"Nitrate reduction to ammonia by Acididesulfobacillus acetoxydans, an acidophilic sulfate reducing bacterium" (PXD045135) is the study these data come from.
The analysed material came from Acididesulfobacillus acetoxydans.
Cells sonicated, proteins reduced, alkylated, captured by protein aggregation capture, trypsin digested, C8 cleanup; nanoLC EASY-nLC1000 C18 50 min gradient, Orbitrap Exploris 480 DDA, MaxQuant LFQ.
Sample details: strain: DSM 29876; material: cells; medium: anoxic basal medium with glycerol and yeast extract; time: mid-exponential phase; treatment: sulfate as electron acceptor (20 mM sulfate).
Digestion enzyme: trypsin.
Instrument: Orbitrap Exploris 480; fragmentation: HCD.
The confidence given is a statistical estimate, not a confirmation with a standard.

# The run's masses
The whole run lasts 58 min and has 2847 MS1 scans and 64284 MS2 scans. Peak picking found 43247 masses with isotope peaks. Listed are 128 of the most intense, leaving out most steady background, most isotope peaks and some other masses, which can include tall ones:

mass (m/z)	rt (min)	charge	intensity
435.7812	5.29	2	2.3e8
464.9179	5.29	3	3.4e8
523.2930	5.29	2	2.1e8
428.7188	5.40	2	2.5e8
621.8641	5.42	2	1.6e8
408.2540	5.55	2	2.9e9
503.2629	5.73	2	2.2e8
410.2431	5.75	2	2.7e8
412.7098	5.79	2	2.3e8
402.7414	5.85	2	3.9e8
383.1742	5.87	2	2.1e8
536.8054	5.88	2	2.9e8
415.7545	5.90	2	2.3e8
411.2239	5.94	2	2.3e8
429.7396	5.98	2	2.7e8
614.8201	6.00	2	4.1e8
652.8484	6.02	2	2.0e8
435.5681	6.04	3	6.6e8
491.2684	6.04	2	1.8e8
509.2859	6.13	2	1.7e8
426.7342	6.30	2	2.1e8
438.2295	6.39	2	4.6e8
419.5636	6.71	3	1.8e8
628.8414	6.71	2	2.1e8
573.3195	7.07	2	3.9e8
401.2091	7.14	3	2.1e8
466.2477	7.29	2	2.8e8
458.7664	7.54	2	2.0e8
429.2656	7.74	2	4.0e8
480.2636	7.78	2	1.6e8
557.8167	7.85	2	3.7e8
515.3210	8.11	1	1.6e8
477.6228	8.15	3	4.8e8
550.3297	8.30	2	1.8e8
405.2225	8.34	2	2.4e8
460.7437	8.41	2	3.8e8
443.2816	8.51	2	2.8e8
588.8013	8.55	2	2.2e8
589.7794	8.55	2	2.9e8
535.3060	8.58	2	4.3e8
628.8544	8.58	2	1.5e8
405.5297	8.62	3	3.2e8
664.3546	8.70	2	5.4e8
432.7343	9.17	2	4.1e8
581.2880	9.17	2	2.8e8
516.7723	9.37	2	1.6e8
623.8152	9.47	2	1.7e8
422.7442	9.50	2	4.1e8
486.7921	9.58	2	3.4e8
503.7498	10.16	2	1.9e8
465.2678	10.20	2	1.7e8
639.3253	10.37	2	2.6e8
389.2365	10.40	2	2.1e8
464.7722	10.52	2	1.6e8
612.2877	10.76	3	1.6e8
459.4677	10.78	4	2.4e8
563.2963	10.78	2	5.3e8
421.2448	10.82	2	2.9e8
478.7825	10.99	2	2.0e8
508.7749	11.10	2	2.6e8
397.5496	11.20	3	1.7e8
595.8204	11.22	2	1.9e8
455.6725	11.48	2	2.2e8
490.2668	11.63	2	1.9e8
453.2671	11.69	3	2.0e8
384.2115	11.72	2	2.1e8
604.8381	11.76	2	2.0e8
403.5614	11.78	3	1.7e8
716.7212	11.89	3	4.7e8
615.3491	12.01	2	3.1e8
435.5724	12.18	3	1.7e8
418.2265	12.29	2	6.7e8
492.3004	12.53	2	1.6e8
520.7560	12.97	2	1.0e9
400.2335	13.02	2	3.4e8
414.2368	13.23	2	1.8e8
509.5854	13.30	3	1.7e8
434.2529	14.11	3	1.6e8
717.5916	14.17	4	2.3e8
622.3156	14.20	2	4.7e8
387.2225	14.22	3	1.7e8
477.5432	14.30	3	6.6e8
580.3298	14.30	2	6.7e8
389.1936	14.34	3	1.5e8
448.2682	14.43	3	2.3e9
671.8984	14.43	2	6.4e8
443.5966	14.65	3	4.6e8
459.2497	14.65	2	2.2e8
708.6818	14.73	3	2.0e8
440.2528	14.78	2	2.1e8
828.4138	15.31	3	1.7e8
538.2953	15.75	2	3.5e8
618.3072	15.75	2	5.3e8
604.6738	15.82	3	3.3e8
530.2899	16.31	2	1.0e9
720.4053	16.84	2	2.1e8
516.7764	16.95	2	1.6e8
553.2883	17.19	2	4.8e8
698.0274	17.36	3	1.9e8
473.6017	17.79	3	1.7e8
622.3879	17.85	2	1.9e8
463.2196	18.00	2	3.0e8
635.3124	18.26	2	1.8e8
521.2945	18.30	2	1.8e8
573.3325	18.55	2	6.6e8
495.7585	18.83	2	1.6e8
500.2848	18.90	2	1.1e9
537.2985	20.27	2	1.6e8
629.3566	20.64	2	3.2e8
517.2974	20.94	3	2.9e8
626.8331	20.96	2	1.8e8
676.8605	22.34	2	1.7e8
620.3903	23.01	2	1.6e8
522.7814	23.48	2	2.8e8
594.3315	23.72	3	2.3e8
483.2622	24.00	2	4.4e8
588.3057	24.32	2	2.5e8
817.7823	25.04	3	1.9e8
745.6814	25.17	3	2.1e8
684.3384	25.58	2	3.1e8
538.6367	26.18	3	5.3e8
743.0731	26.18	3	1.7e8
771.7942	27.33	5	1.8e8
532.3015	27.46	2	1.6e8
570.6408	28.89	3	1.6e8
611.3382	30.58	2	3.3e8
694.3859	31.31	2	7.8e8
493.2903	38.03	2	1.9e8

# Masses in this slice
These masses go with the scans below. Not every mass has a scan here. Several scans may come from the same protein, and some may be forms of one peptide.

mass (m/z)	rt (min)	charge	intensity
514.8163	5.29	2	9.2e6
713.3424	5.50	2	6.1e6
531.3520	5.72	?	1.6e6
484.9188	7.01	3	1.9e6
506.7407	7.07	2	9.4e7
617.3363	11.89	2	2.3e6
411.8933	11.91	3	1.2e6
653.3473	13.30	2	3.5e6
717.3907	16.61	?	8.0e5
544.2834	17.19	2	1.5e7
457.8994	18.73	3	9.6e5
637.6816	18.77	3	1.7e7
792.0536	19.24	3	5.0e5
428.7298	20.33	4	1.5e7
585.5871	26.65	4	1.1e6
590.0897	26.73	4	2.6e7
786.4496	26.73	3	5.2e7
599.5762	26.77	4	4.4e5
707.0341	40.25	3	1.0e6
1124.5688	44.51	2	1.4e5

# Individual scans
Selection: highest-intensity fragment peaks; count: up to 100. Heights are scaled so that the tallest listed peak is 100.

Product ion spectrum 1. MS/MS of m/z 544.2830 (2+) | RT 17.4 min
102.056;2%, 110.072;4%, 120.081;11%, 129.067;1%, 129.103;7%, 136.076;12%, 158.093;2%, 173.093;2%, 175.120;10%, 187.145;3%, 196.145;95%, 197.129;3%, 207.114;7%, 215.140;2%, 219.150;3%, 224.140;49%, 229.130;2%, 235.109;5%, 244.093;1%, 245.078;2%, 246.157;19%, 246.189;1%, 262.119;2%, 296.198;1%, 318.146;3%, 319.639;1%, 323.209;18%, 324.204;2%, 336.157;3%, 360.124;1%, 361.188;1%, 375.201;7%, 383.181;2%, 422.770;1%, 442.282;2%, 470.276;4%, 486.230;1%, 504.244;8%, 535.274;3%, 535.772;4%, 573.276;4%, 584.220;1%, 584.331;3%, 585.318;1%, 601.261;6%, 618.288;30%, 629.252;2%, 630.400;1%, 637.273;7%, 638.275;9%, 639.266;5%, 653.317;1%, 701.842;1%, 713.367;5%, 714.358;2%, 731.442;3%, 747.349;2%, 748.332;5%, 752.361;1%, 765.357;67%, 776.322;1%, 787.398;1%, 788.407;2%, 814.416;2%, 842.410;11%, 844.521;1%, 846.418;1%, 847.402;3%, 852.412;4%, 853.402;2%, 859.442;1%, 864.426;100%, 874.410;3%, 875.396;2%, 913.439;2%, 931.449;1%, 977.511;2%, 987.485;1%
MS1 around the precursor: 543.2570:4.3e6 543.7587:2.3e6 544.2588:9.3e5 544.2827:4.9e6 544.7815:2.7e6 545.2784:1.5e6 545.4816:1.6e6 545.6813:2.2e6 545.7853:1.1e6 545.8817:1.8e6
Identified fragments: none
Interpretation: unknown

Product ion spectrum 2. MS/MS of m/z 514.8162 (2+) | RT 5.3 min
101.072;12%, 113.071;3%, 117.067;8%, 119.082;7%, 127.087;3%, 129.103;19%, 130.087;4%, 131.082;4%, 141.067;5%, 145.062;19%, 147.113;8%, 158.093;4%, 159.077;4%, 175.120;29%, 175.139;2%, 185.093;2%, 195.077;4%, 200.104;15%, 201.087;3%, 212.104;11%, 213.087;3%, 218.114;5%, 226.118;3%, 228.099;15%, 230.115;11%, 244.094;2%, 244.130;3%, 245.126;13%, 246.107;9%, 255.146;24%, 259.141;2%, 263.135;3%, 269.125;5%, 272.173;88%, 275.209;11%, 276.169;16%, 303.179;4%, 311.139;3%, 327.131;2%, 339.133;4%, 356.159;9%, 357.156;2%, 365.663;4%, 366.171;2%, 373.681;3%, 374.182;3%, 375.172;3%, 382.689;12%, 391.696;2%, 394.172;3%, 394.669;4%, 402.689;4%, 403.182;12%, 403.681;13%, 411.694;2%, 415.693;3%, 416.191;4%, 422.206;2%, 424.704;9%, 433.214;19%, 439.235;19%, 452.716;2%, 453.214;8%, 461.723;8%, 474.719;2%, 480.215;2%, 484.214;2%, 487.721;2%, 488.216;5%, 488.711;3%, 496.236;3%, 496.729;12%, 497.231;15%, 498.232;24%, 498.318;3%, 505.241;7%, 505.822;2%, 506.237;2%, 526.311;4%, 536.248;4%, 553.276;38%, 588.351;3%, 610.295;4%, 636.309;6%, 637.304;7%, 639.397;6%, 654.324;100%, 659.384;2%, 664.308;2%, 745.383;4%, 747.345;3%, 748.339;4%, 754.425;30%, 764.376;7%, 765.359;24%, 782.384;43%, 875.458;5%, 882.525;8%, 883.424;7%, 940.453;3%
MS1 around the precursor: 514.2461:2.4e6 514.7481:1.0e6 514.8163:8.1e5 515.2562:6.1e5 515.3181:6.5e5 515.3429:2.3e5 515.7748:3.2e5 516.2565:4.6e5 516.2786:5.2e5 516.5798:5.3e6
Identified fragments:
129.103: y1-H2O
130.087: y1-NH3
147.113: y1
255.146: b5-NH3++
275.209: y2
498.318: a5
526.311: b5
639.397: b6
754.425: b7
882.525: b8
Interpretation: GRNVVLDKK
Confidence: 90%
Protein: Chaperonin GroEL (groEL, A0A8S0XW11)
Looks chimeric with: SGTQTNYTR/2 at m/z 514.25, with b2 145.062, y1 175.120, y2 276.169, y3 439.235, y4 553.276, y5 654.324, y6 782.384, y8 940.453

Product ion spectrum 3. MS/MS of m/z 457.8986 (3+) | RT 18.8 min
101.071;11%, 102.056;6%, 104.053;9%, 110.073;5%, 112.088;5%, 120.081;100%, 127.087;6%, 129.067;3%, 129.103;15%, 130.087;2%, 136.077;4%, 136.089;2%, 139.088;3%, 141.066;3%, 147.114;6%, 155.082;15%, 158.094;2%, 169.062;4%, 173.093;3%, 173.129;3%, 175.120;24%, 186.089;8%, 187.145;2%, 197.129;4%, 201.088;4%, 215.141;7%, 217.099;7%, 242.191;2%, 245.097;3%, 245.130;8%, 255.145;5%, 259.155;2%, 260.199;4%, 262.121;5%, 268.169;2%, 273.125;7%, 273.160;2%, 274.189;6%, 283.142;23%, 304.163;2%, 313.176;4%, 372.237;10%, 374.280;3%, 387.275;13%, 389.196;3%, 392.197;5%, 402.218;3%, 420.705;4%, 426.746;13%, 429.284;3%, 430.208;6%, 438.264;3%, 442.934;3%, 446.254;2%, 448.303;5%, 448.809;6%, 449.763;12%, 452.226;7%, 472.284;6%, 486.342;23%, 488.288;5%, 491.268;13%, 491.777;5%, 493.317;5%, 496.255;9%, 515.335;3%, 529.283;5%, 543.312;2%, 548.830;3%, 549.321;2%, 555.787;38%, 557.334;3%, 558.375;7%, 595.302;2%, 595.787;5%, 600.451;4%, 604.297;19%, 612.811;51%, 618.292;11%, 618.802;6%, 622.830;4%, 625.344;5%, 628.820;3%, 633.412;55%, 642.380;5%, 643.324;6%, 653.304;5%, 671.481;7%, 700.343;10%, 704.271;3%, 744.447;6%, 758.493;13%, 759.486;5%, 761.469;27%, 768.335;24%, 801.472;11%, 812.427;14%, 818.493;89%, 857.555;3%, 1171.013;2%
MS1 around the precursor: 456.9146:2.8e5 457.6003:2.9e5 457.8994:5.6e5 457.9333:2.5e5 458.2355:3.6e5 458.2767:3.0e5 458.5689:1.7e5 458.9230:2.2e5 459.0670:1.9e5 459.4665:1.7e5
Identified fragments:
102.056: E immonium
110.073: H immonium
112.088: R-NH3 immonium
120.081: F immonium
158.094: y1-NH3
175.120: y1
245.097: b2-NH3
262.121: b2
304.163: y2
313.176: y5++
426.746: y7++
452.226: parent-NH3+++
488.288: y4
491.268: y8++
555.787: y9++
604.297: y10-NH3++
612.811: y10++
625.344: y5
Interpretation: FNEEARHALER
Confidence: 99%
Protein: Chaperonin GroEL (groEL, A0A8S0XW11)

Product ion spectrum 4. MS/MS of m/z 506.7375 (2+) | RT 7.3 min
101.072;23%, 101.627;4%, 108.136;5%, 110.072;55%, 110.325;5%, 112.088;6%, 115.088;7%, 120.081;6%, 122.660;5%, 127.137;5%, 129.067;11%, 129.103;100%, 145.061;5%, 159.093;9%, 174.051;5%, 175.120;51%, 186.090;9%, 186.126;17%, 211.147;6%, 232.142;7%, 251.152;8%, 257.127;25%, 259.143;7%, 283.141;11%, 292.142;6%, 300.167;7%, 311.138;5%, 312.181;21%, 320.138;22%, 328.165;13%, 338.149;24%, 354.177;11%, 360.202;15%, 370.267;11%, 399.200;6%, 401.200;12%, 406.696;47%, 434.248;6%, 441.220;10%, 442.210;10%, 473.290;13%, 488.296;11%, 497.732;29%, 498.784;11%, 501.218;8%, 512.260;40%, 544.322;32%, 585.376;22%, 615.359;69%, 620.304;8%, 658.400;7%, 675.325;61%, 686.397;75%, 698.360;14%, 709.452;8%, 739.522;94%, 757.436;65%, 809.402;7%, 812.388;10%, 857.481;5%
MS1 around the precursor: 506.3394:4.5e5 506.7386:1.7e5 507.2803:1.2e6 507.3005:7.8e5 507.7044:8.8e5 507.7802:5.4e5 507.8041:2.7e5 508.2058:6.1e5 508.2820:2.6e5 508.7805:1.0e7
Identified fragments:
110.072: H immonium
112.088: R-NH3 immonium
175.120: y1
312.181: y2
320.138: b3-H2O
338.149: b3
406.696: y6++
441.220: y3
442.210: y7++
497.732: parent-H2O++
501.218: b4
512.260: y4
675.325: y5
812.388: y6
Interpretation: EAHYAEHR
Confidence: 99%
Protein: Nucleoside diphosphate kinase (ndk, A0A8S0X3A2)

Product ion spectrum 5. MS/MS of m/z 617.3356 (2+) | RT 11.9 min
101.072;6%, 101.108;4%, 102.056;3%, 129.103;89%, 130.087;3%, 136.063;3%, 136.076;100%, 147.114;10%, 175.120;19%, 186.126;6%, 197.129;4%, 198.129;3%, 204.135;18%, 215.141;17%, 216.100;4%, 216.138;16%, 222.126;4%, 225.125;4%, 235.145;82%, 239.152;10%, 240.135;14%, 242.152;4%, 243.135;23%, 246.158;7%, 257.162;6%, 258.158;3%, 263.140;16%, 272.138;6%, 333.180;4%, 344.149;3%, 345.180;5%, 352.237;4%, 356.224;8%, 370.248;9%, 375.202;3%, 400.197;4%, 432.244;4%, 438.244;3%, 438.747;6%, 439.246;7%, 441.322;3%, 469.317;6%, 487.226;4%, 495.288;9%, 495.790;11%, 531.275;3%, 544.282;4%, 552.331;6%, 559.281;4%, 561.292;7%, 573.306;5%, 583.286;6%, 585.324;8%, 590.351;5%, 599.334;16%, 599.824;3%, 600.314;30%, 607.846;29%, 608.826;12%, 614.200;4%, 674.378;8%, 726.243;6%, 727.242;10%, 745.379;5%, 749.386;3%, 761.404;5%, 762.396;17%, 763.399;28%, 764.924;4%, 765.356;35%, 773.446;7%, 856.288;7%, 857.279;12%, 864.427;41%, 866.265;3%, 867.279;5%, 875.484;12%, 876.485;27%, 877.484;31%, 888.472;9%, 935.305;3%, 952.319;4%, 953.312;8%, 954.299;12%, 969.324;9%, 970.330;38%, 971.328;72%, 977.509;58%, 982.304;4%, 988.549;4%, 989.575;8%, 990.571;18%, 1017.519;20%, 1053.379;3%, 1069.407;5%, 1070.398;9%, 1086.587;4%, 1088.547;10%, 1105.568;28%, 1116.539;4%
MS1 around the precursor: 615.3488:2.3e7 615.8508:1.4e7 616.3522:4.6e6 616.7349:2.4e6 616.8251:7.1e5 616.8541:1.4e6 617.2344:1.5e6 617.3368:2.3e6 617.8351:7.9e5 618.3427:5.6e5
Identified fragments:
101.072: Q immonium
101.108: a1
102.056: E immonium
175.120: y1
239.152: b2-H2O
240.135: b2-NH3
246.158: y2
257.162: b2
352.237: b3-H2O
370.248: b3
375.202: y3
441.322: a4
469.317: b4
544.282: y9-H2O++
608.826: parent-NH3++
765.356: y6
864.427: y7
977.509: y8
1088.547: y9-NH3
1105.568: y9
Interpretation: KQIVFNEEAR
Confidence: 99%
Protein: Chaperonin GroEL (groEL, A0A8S0XW11)

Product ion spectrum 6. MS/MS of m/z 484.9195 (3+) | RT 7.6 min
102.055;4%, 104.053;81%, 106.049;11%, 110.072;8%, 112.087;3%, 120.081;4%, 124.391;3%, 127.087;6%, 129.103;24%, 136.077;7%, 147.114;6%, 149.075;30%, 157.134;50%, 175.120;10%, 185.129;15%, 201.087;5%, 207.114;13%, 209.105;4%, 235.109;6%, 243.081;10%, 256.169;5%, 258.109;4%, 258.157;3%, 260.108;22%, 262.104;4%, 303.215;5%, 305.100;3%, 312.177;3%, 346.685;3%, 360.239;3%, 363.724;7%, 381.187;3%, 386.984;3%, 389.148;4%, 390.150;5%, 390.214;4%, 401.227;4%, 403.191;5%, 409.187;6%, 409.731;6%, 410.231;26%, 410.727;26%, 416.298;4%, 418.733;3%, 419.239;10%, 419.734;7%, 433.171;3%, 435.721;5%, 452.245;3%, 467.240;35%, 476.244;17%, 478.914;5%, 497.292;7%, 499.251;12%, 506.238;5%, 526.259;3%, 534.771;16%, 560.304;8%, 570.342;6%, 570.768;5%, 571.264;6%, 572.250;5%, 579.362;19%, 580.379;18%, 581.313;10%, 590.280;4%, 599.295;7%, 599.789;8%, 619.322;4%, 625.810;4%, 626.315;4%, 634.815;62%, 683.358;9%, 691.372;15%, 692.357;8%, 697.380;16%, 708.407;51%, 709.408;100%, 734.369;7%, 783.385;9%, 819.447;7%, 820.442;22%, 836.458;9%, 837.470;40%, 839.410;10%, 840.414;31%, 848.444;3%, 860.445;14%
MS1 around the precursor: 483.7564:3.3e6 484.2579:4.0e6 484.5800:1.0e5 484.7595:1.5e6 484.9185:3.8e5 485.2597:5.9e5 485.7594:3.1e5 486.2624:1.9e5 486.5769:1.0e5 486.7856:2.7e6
Identified fragments:
102.055: E immonium
110.072: H immonium
112.087: R-NH3 immonium
129.103: y1-H2O
136.077: Y immonium
147.114: y1
157.134: a2
185.129: b2
256.169: b3
360.239: y3
409.187: internal-AEAH
478.914: parent-H2O+++
497.292: y4
499.251: y8++
526.259: y9-NH3++
534.771: y9++
590.280: y10-H2O++
599.295: y10++
625.810: y11-H2O++
626.315: y11-H2O++ 13C
634.815: y11++
697.380: y6
860.445: y7
Interpretation: ALAEAHYAEHRGK
Confidence: 99%
Protein: Nucleoside diphosphate kinase (ndk, A0A8S0X3A2)

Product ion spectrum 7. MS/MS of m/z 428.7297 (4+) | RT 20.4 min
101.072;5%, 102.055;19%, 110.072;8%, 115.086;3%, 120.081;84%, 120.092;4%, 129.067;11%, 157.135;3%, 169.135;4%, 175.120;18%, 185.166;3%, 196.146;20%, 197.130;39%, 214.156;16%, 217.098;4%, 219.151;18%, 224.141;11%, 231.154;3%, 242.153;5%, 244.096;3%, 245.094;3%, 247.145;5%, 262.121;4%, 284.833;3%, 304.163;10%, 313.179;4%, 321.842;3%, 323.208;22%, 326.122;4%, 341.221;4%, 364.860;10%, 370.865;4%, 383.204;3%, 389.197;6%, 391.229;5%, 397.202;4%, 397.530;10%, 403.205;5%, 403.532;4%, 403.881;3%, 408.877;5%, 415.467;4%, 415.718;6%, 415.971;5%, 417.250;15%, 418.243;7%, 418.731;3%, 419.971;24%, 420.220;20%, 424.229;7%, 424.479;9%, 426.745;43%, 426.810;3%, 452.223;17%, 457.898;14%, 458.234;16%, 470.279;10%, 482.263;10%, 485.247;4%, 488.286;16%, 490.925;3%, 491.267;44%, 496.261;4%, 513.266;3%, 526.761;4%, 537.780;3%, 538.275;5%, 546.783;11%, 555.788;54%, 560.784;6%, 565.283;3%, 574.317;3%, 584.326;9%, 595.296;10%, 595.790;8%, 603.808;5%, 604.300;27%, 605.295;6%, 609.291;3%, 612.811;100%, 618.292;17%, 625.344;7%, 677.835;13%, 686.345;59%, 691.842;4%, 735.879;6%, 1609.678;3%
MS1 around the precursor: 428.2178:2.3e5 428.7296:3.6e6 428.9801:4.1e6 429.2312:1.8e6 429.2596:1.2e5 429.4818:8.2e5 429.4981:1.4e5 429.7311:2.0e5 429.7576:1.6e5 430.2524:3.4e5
Relative to scan 3, this peptide measures about 340.22 Da heavier. Shared peaks include that scan's y1, y2, y5, y5++, y7++, y8++ and y9++.
Identified fragments:
101.072: a1
102.055: E immonium
110.072: H immonium
120.081: F immonium
175.120: y1
214.156: a2
219.151: internal-VF-CO
224.141: b2-H2O
242.153: b2
244.096: internal-NE
247.145: internal-VF
262.121: internal-FN
284.833: y7+++
304.163: y2
313.179: y5++
323.208: b3-H2O
341.221: b3
370.865: y9+++
391.229: y6++
408.877: b10+++
417.250: y3
424.229: parent-H2O++++
424.479: parent-H2O++++ 13C
426.745: y7++
457.898: y11+++
458.234: y11+++ 13C
470.279: b4-H2O
482.263: y8-H2O++
488.286: b4
490.925: y12+++
491.267: y8++
513.266: b13+++
546.783: y9-H2O++
555.788: y9++
584.326: b5-H2O
603.808: b10-H2O++
604.300: b10-NH3++
612.811: b10++
625.344: y5
677.835: y11-NH3++
686.345: y11++
735.879: y12++
Interpretation: QIVFNEEARHALER
Confidence: 99%
Protein: Chaperonin GroEL (groEL, A0A8S0XW11)

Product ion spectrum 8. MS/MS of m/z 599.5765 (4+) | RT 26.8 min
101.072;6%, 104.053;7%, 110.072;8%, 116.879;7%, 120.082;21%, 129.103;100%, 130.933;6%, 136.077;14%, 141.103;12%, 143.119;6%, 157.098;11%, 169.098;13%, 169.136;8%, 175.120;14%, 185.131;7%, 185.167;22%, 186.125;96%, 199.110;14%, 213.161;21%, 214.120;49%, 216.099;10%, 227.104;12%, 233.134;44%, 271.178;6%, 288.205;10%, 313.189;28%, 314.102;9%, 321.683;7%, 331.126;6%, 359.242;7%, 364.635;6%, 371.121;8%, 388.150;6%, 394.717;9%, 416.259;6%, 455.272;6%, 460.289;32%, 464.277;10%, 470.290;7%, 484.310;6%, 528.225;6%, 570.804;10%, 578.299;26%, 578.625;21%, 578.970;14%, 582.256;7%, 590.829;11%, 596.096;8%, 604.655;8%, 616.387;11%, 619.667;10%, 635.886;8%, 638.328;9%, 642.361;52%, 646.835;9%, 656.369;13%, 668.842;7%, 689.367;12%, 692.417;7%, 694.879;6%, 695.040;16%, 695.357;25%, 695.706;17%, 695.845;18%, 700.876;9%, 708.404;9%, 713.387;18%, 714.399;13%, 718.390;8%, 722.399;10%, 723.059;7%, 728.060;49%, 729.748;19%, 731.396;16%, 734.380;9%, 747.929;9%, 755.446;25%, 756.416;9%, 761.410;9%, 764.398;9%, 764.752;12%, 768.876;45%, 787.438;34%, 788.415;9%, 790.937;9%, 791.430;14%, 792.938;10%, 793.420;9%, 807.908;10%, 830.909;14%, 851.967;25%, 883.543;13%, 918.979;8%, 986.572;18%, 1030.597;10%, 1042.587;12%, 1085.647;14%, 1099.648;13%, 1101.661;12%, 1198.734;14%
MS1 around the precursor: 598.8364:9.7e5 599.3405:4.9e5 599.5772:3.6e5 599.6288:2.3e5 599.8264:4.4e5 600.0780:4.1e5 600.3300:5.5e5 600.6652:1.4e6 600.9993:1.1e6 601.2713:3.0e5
Identified fragments:
120.082: F immonium
175.120: y1
186.125: a2
214.120: b2
271.178: y5-H2O++
313.189: b3
331.126: internal-TND
359.242: y3
388.150: internal-TNDG
460.289: y4
616.387: y6
668.842: b12++
695.040: y19+++
713.387: y7-H2O
728.060: y20+++
731.396: y7
918.979: b17++
Interpretation: NVVLDKKFGSPLITNDGVTIAR with a calcium ion in place of two protons (+37.947 Da); the site is not settled
Confidence: 40%
Protein: Chaperonin GroEL (groEL, A0A8S0XW11), if the peptide is right

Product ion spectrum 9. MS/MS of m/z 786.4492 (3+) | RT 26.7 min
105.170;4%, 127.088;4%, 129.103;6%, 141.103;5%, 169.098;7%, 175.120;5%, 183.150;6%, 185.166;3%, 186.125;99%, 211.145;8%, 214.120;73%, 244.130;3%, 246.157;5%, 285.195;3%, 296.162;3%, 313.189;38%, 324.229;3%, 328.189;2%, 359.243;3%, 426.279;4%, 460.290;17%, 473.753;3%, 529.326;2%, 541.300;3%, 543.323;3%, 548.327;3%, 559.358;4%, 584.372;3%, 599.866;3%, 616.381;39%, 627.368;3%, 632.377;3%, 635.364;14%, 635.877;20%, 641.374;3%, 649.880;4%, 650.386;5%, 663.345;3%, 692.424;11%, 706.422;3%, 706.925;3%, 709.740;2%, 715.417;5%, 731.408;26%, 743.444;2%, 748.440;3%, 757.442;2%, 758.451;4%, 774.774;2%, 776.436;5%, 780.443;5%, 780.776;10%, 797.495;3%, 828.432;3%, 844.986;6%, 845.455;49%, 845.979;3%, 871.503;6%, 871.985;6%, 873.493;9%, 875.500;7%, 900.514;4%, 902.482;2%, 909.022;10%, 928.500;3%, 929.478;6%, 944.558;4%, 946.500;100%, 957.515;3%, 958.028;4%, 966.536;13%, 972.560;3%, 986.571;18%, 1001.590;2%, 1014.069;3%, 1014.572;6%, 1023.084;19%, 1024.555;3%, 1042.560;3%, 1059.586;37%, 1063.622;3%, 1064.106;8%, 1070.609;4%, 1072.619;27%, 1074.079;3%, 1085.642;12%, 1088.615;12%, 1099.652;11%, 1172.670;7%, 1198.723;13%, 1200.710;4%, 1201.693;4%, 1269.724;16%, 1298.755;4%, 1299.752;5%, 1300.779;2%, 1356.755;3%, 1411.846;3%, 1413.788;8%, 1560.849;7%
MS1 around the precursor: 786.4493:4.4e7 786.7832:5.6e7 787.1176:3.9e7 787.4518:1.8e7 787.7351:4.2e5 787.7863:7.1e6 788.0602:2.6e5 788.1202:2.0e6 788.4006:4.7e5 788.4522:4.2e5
Identified fragments:
175.120: y1
183.150: internal-PL-CO
186.125: a2
211.145: internal-PL
214.120: b2
244.130: internal-DK
246.157: y2
285.195: a3
296.162: b3-NH3
313.189: b3
324.229: internal-PLI
328.189: internal-VLD
359.243: y3
460.290: y4
473.753: y9++
541.300: b5
559.358: y5
616.381: y6
635.364: y12++
649.880: b12++
650.386: b12++ 13C
706.422: b13++
706.925: b13++ 13C
731.408: y7
748.440: b14-NH3++
780.443: parent-H2O+++
780.776: parent-NH3+++
797.495: b7
828.432: y8-NH3
845.455: y8
900.514: y17-NH3++
909.022: y17++
929.478: y9-NH3
944.558: b8
946.500: y9
958.028: y18-NH3++
966.536: y18++
1001.590: b9
1014.069: y19-H2O++
1014.572: y19-NH3++
1023.084: y19++
1042.560: y10-NH3
1059.586: y10
1064.106: y20-NH3++
1070.609: b10-H2O
1072.619: y20++
1088.615: b10
1172.670: y11
1269.724: y12
1298.755: b12
1299.752: b12 13C
1356.755: y13
1411.846: b13
1413.788: y14
1560.849: y15
Interpretation: NVVLDKKFGSPLITNDGVTIAR
Confidence: 99%
Protein: Chaperonin GroEL (groEL, A0A8S0XW11)

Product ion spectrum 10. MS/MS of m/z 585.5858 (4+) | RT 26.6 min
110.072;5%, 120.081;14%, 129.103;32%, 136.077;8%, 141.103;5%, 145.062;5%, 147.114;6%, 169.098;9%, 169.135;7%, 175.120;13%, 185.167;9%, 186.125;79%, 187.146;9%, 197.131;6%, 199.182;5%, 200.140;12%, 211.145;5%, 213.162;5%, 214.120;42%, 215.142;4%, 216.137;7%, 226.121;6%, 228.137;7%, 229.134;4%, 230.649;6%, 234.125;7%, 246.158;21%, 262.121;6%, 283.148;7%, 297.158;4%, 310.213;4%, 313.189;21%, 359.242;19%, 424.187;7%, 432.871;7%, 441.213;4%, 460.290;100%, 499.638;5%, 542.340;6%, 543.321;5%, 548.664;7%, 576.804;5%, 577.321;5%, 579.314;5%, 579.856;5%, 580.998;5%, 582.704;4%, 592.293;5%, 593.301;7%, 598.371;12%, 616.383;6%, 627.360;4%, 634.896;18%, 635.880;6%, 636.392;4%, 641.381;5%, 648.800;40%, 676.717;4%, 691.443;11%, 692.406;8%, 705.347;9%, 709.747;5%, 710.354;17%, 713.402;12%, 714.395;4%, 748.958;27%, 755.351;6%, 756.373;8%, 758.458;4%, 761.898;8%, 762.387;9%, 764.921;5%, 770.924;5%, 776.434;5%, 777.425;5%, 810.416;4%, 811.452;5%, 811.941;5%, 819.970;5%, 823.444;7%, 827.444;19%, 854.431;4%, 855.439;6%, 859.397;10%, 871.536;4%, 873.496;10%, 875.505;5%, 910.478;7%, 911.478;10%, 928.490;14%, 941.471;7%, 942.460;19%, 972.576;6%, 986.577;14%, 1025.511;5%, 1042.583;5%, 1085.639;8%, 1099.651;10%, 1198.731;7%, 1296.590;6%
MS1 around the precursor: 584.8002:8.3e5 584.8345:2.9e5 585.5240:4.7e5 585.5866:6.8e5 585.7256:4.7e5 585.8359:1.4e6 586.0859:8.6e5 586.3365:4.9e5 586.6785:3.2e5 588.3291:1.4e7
Identified fragments:
120.081: F immonium
175.120: y1
186.125: a2
214.120: b2
229.134: y2-NH3
230.649: y4++
246.158: y2
313.189: b3
359.242: y3
460.290: y4
598.371: y6-H2O
616.383: y6
713.402: y7
810.416: y8-NH3
827.444: y8
910.478: y9-H2O
928.490: y9
Interpretation: NVVLDKKFGSPLITND(-h2o)GVTIAR
Confidence: 40%
Protein: Chaperonin GroEL (groEL, A0A8S0XW11), if the peptide is right

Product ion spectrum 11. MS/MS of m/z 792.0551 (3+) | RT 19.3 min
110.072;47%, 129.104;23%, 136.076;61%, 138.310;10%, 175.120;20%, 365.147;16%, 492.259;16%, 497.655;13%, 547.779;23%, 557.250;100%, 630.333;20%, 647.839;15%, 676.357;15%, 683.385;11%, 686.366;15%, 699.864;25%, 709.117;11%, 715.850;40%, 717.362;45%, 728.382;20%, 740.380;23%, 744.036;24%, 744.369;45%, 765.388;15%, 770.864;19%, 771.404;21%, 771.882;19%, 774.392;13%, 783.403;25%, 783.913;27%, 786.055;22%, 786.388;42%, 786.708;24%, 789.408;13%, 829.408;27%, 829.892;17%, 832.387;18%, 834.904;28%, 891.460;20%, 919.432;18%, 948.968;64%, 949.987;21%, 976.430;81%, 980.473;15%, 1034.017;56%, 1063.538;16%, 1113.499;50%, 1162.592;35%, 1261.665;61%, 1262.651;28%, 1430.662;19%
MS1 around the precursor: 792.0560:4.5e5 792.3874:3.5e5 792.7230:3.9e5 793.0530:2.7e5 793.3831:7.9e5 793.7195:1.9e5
Identified fragments:
110.072: H immonium
136.076: Y immonium
175.120: y1
365.147: b4
557.250: y11++
630.333: y6
699.864: b13++
717.362: y7
728.382: b14++
744.036: y21+++
744.369: y21+++ 13C
771.882: b15++
786.055: parent-H2O+++
786.388: parent-NH3+++
829.408: b16++
832.387: y8
834.904: y16++
891.460: y17++
919.432: y9
948.968: y18++
976.430: y10
1034.017: y20++
1063.538: b10
1113.499: y11
1162.592: b11
1261.665: b12
Interpretation: GSYGIDISRNVVHGSDSPASAER
Confidence: 99%
Protein: Nucleoside diphosphate kinase (ndk, A0A8S0X3A2)

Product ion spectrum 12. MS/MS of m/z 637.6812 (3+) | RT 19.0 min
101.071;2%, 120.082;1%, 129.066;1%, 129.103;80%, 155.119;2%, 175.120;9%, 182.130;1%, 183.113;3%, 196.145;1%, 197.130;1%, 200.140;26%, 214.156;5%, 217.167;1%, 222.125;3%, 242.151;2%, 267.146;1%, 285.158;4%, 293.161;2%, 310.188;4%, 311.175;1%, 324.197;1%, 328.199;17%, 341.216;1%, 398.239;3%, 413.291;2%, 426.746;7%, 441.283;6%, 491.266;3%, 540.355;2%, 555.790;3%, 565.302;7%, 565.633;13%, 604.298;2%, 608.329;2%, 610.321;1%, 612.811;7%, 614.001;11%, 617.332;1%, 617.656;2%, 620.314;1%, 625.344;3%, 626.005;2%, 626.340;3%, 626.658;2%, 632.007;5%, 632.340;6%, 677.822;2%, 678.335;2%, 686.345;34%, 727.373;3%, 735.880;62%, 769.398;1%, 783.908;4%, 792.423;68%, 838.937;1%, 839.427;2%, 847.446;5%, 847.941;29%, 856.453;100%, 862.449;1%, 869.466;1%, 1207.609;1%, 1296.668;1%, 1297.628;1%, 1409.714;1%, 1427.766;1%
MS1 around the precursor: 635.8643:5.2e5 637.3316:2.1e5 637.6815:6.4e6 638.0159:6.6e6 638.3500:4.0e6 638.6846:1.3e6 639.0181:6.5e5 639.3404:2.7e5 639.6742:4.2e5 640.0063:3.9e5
Compared with scan 7, this peptide measures about 199.13 Da heavier. Shared peaks include scan 7's y1, y5, y7++, y8++, y9++, y11++ and y12++. Shifted by that mass: scan 7's b2 to 441.283 (b4 here), b3 to 540.355 (b5 here).
Identified fragments:
101.071: Q immonium
120.082: F immonium
175.120: y1
182.130: b2-H2O
183.113: b2-NH3
200.140: b2
214.156: internal-QI-CO
242.151: internal-QI
310.188: b3-H2O
311.175: b3-NH3
328.199: b3
413.291: a4
426.746: y7++
441.283: b4
491.266: y8++
540.355: b5
555.790: y9++
604.298: y10-NH3++
612.811: y10++
614.001: y15+++
625.344: y5
632.007: parent-NH3+++
632.340: parent-NH3+++ 13C
686.345: y11++
727.373: y12-NH3++
735.880: y12++
783.908: y13-NH3++
792.423: y13++
847.446: y14-H2O++
847.941: y14-NH3++
856.453: y14++
Interpretation: AKQIVFNEEARHALER
Confidence: 99%
Protein: Chaperonin GroEL (groEL, A0A8S0XW11)

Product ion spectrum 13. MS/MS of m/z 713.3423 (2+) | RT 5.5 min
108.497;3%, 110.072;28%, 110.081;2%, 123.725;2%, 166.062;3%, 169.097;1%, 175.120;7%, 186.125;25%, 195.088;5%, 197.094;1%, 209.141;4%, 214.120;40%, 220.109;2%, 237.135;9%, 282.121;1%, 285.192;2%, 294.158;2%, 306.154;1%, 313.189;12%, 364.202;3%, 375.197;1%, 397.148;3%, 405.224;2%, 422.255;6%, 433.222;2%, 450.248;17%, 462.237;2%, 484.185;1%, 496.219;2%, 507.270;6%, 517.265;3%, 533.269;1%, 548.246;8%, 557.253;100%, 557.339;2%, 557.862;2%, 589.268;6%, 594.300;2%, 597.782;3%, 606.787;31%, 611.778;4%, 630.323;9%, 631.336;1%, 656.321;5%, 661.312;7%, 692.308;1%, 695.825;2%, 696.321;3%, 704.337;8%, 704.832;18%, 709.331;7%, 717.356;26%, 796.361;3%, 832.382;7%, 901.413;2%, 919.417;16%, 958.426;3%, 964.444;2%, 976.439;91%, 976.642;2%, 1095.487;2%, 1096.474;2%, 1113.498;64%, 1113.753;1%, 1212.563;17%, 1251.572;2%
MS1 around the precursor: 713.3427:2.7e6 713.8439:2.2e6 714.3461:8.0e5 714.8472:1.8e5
Compared with scan 11, this peptide measures about 948.47 Da lighter. The peaks in common include that scan's y1, y6, y7, y8, y9, y10, y11 and y11++. Shifted by that mass: that scan's b11 to 214.120 (b2 here), b12 to 313.189 (b3 here).
Identified fragments:
110.072: H immonium
169.097: internal-PA
175.120: y1
186.125: a2
195.088: internal-HG
197.094: b2-NH3
209.141: internal-VH-CO
214.120: b2
237.135: internal-VH
282.121: internal-HGS
285.192: a3
294.158: internal-VHG
313.189: b3
375.197: y3
397.148: internal-HGSD
422.255: a4
433.222: b4-NH3
450.248: b4
462.237: y4
507.270: b5
533.269: y5
548.246: y11-H2O++
557.253: y11++
594.300: b6
597.782: y12-H2O++
606.787: y12++
630.323: y6
656.321: y13++
692.308: b7-NH3
704.337: parent-H2O++
704.832: parent-NH3++
709.331: b7
717.356: y7
796.361: b8
832.382: y8
901.413: y9-H2O
919.417: y9
958.426: y10-H2O
964.444: b10
976.439: y10
1095.487: y11-H2O
1096.474: y11-NH3
1113.498: y11
1212.563: y12
1251.572: b13
Interpretation: NVVHGSDSPASAER
Confidence: 99%
Protein: Nucleoside diphosphate kinase (ndk, A0A8S0X3A2)

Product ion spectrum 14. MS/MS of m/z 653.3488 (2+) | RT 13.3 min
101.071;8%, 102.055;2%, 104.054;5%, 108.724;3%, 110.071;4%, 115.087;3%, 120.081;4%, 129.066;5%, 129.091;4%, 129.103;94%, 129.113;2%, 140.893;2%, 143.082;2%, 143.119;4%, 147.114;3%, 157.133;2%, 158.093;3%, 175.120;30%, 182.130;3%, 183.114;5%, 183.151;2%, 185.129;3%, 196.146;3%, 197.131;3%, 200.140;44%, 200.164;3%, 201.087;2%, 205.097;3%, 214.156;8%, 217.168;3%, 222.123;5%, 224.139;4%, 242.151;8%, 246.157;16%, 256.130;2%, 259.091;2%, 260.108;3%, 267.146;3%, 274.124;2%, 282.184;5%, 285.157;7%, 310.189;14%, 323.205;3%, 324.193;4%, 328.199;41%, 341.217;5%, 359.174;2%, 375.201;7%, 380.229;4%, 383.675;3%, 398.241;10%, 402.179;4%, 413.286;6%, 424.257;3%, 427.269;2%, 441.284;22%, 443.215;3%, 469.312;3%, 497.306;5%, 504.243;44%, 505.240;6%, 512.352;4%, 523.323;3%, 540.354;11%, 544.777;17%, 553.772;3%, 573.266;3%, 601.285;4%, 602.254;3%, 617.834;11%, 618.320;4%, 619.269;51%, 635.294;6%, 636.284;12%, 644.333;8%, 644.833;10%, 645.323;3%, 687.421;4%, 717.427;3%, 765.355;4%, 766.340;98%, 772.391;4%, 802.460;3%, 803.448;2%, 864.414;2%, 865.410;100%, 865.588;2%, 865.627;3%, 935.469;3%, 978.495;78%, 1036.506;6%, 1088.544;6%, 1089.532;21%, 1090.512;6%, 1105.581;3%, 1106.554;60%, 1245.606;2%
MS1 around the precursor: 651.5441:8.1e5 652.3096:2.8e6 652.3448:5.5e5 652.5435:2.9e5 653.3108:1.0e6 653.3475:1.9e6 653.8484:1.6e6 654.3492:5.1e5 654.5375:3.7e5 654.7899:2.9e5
Compared with scan 5, this peptide measures about 72.03 Da heavier. The peaks in common include that scan's y1, y2 and y3.
Identified fragments:
101.071: Q immonium
102.055: E immonium
120.081: F immonium
129.113: R immonium
158.093: y1-NH3
175.120: y1
182.130: b2-H2O
183.114: b2-NH3
200.140: b2
201.087: internal-EA
214.156: internal-QI-CO
242.151: internal-QI
246.157: y2
310.189: b3-H2O
328.199: b3
341.217: internal-QIV
375.201: y3
383.675: y6++
413.286: a4
424.257: b4-NH3
441.284: b4
504.243: y4
523.323: b5-NH3
540.354: b5
544.777: y9-H2O++
617.834: y10++
619.269: y5
644.833: parent-NH3++
687.421: b6
766.340: y6
865.410: y7
978.495: y8
1088.544: y9-H2O
1089.532: y9-NH3
1106.554: y9
Interpretation: AKQIVFN(deam)EEAR
Confidence: 99%
Protein: Chaperonin GroEL (groEL, A0A8S0XW11)

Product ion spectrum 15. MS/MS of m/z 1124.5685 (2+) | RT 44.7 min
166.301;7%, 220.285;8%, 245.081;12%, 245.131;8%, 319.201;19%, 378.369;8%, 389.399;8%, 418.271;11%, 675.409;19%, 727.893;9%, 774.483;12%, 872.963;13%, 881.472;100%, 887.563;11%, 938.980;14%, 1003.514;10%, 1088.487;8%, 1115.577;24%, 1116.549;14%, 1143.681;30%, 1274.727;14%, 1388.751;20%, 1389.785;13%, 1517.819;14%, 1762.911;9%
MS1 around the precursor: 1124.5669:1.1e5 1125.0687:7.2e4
Identified fragments:
245.081: internal-ED
245.131: internal-PF
319.201: y3
418.271: y4
675.409: y6
774.483: y7
872.963: y16-NH3++
881.472: y16++
887.563: y8
938.980: y17++
1003.514: y18++
1115.577: parent-H2O++
1143.681: y11
1274.727: y12
1388.751: y13
1517.819: y14
Interpretation: ELEDPFENMGAQLVKEVATK
Confidence: 99%
Protein: Chaperonin GroEL (groEL, A0A8S0XW11)

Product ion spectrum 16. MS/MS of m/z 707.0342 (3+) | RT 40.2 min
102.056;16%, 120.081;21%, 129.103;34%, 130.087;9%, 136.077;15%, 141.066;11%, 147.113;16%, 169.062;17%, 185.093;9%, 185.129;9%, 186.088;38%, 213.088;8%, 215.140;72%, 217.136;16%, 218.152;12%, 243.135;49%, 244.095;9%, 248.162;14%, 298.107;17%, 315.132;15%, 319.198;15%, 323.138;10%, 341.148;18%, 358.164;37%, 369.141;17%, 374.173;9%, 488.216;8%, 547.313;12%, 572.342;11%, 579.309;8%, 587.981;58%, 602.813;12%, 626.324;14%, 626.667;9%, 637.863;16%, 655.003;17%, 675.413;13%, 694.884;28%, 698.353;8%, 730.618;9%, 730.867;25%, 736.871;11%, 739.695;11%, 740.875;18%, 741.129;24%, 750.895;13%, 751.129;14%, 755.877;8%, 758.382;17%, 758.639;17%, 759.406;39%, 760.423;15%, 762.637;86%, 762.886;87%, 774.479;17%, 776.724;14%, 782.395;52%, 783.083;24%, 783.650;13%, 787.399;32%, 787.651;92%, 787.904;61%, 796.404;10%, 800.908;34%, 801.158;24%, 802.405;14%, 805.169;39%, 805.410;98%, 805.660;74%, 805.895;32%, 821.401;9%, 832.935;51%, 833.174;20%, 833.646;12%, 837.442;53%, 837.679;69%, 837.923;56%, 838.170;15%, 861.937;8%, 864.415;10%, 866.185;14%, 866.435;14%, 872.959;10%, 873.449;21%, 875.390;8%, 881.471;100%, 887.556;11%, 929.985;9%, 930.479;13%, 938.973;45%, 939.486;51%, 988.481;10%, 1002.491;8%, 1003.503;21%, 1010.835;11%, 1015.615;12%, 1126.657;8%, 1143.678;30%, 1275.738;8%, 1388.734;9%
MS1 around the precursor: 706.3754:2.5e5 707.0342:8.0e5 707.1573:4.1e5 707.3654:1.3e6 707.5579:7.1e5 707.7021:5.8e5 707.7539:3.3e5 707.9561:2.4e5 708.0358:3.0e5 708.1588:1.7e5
Compared with scan 15, the neutral mass is about 129.04 Da lighter. The peaks in common include scan 15's y6, y7, y8, y11, y13, y16++, y17++ and y18++.
Identified fragments:
102.056: E immonium
120.081: F immonium
129.103: y1-H2O
130.087: y1-NH3
147.113: y1
215.140: a2
243.135: b2
248.162: y2
319.198: y3
358.164: b3
374.173: internal-PFE
488.216: internal-PFEN
547.313: y5
572.342: y11++
587.981: y16+++
626.324: y17+++
637.863: y12++
675.413: y6
694.884: y13++
750.895: y14-NH3++
759.406: y14++
774.479: y7
832.935: y15++
872.959: y16-NH3++
881.471: y16++
887.556: y8
929.985: y17-H2O++
930.479: y17-NH3++
938.973: y17++
1003.503: y18++
1015.615: y9
1126.657: y11-NH3
1143.678: y11
1388.734: y13
Interpretation: LEDPFENMGAQLVKEVATK
Confidence: 99%
Protein: Chaperonin GroEL (groEL, A0A8S0XW11)

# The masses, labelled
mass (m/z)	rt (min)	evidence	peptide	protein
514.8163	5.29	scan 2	GRNVVLDKK	groEL
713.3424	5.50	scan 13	NVVHGSDSPASAER	ndk
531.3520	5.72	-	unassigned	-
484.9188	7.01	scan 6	ALAEAHYAEHRGK	ndk
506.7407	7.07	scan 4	EAHYAEHR	ndk
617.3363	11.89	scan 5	KQIVFNEEAR	groEL
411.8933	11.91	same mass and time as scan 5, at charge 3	KQIVFNEEAR	groEL
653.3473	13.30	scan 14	AKQIVFN(deam)EEAR	groEL
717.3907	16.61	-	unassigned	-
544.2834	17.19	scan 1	unassigned	-
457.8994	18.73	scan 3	FNEEARHALER	groEL
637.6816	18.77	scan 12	AKQIVFNEEARHALER	groEL
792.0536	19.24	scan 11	GSYGIDISRNVVHGSDSPASAER	ndk
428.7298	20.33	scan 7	QIVFNEEARHALER	groEL
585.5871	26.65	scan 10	NVVLDKKFGSPLITND(-h2o)GVTIAR (only a guess)	groEL, if the peptide is right
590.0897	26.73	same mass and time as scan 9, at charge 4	NVVLDKKFGSPLITNDGVTIAR	groEL
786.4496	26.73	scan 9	NVVLDKKFGSPLITNDGVTIAR	groEL
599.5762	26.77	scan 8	NVVLDKKFGSPLITNDGVTIAR, carrying a calcium ion in place of two protons (+37.947 Da) at an undetermined site (only a guess)	groEL, if the peptide is right
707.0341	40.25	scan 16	LEDPFENMGAQLVKEVATK	groEL
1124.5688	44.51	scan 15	ELEDPFENMGAQLVKEVATK	groEL

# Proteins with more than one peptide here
- Scans 2, 3, 5, 7, 9, 12, 14, 15 and 16: 9 peptides of Chaperonin GroEL (groEL, A0A8S0XW11). These scans cover residues 2-17, 34-57 and 60-79 of its 546 residues. Scans 8 and 10 may belong here too.
- Scans 4, 6, 11 and 13: 4 peptides of Nucleoside diphosphate kinase (ndk, A0A8S0X3A2). These scans cover residues 43-55 and 103-125 of its 149 residues.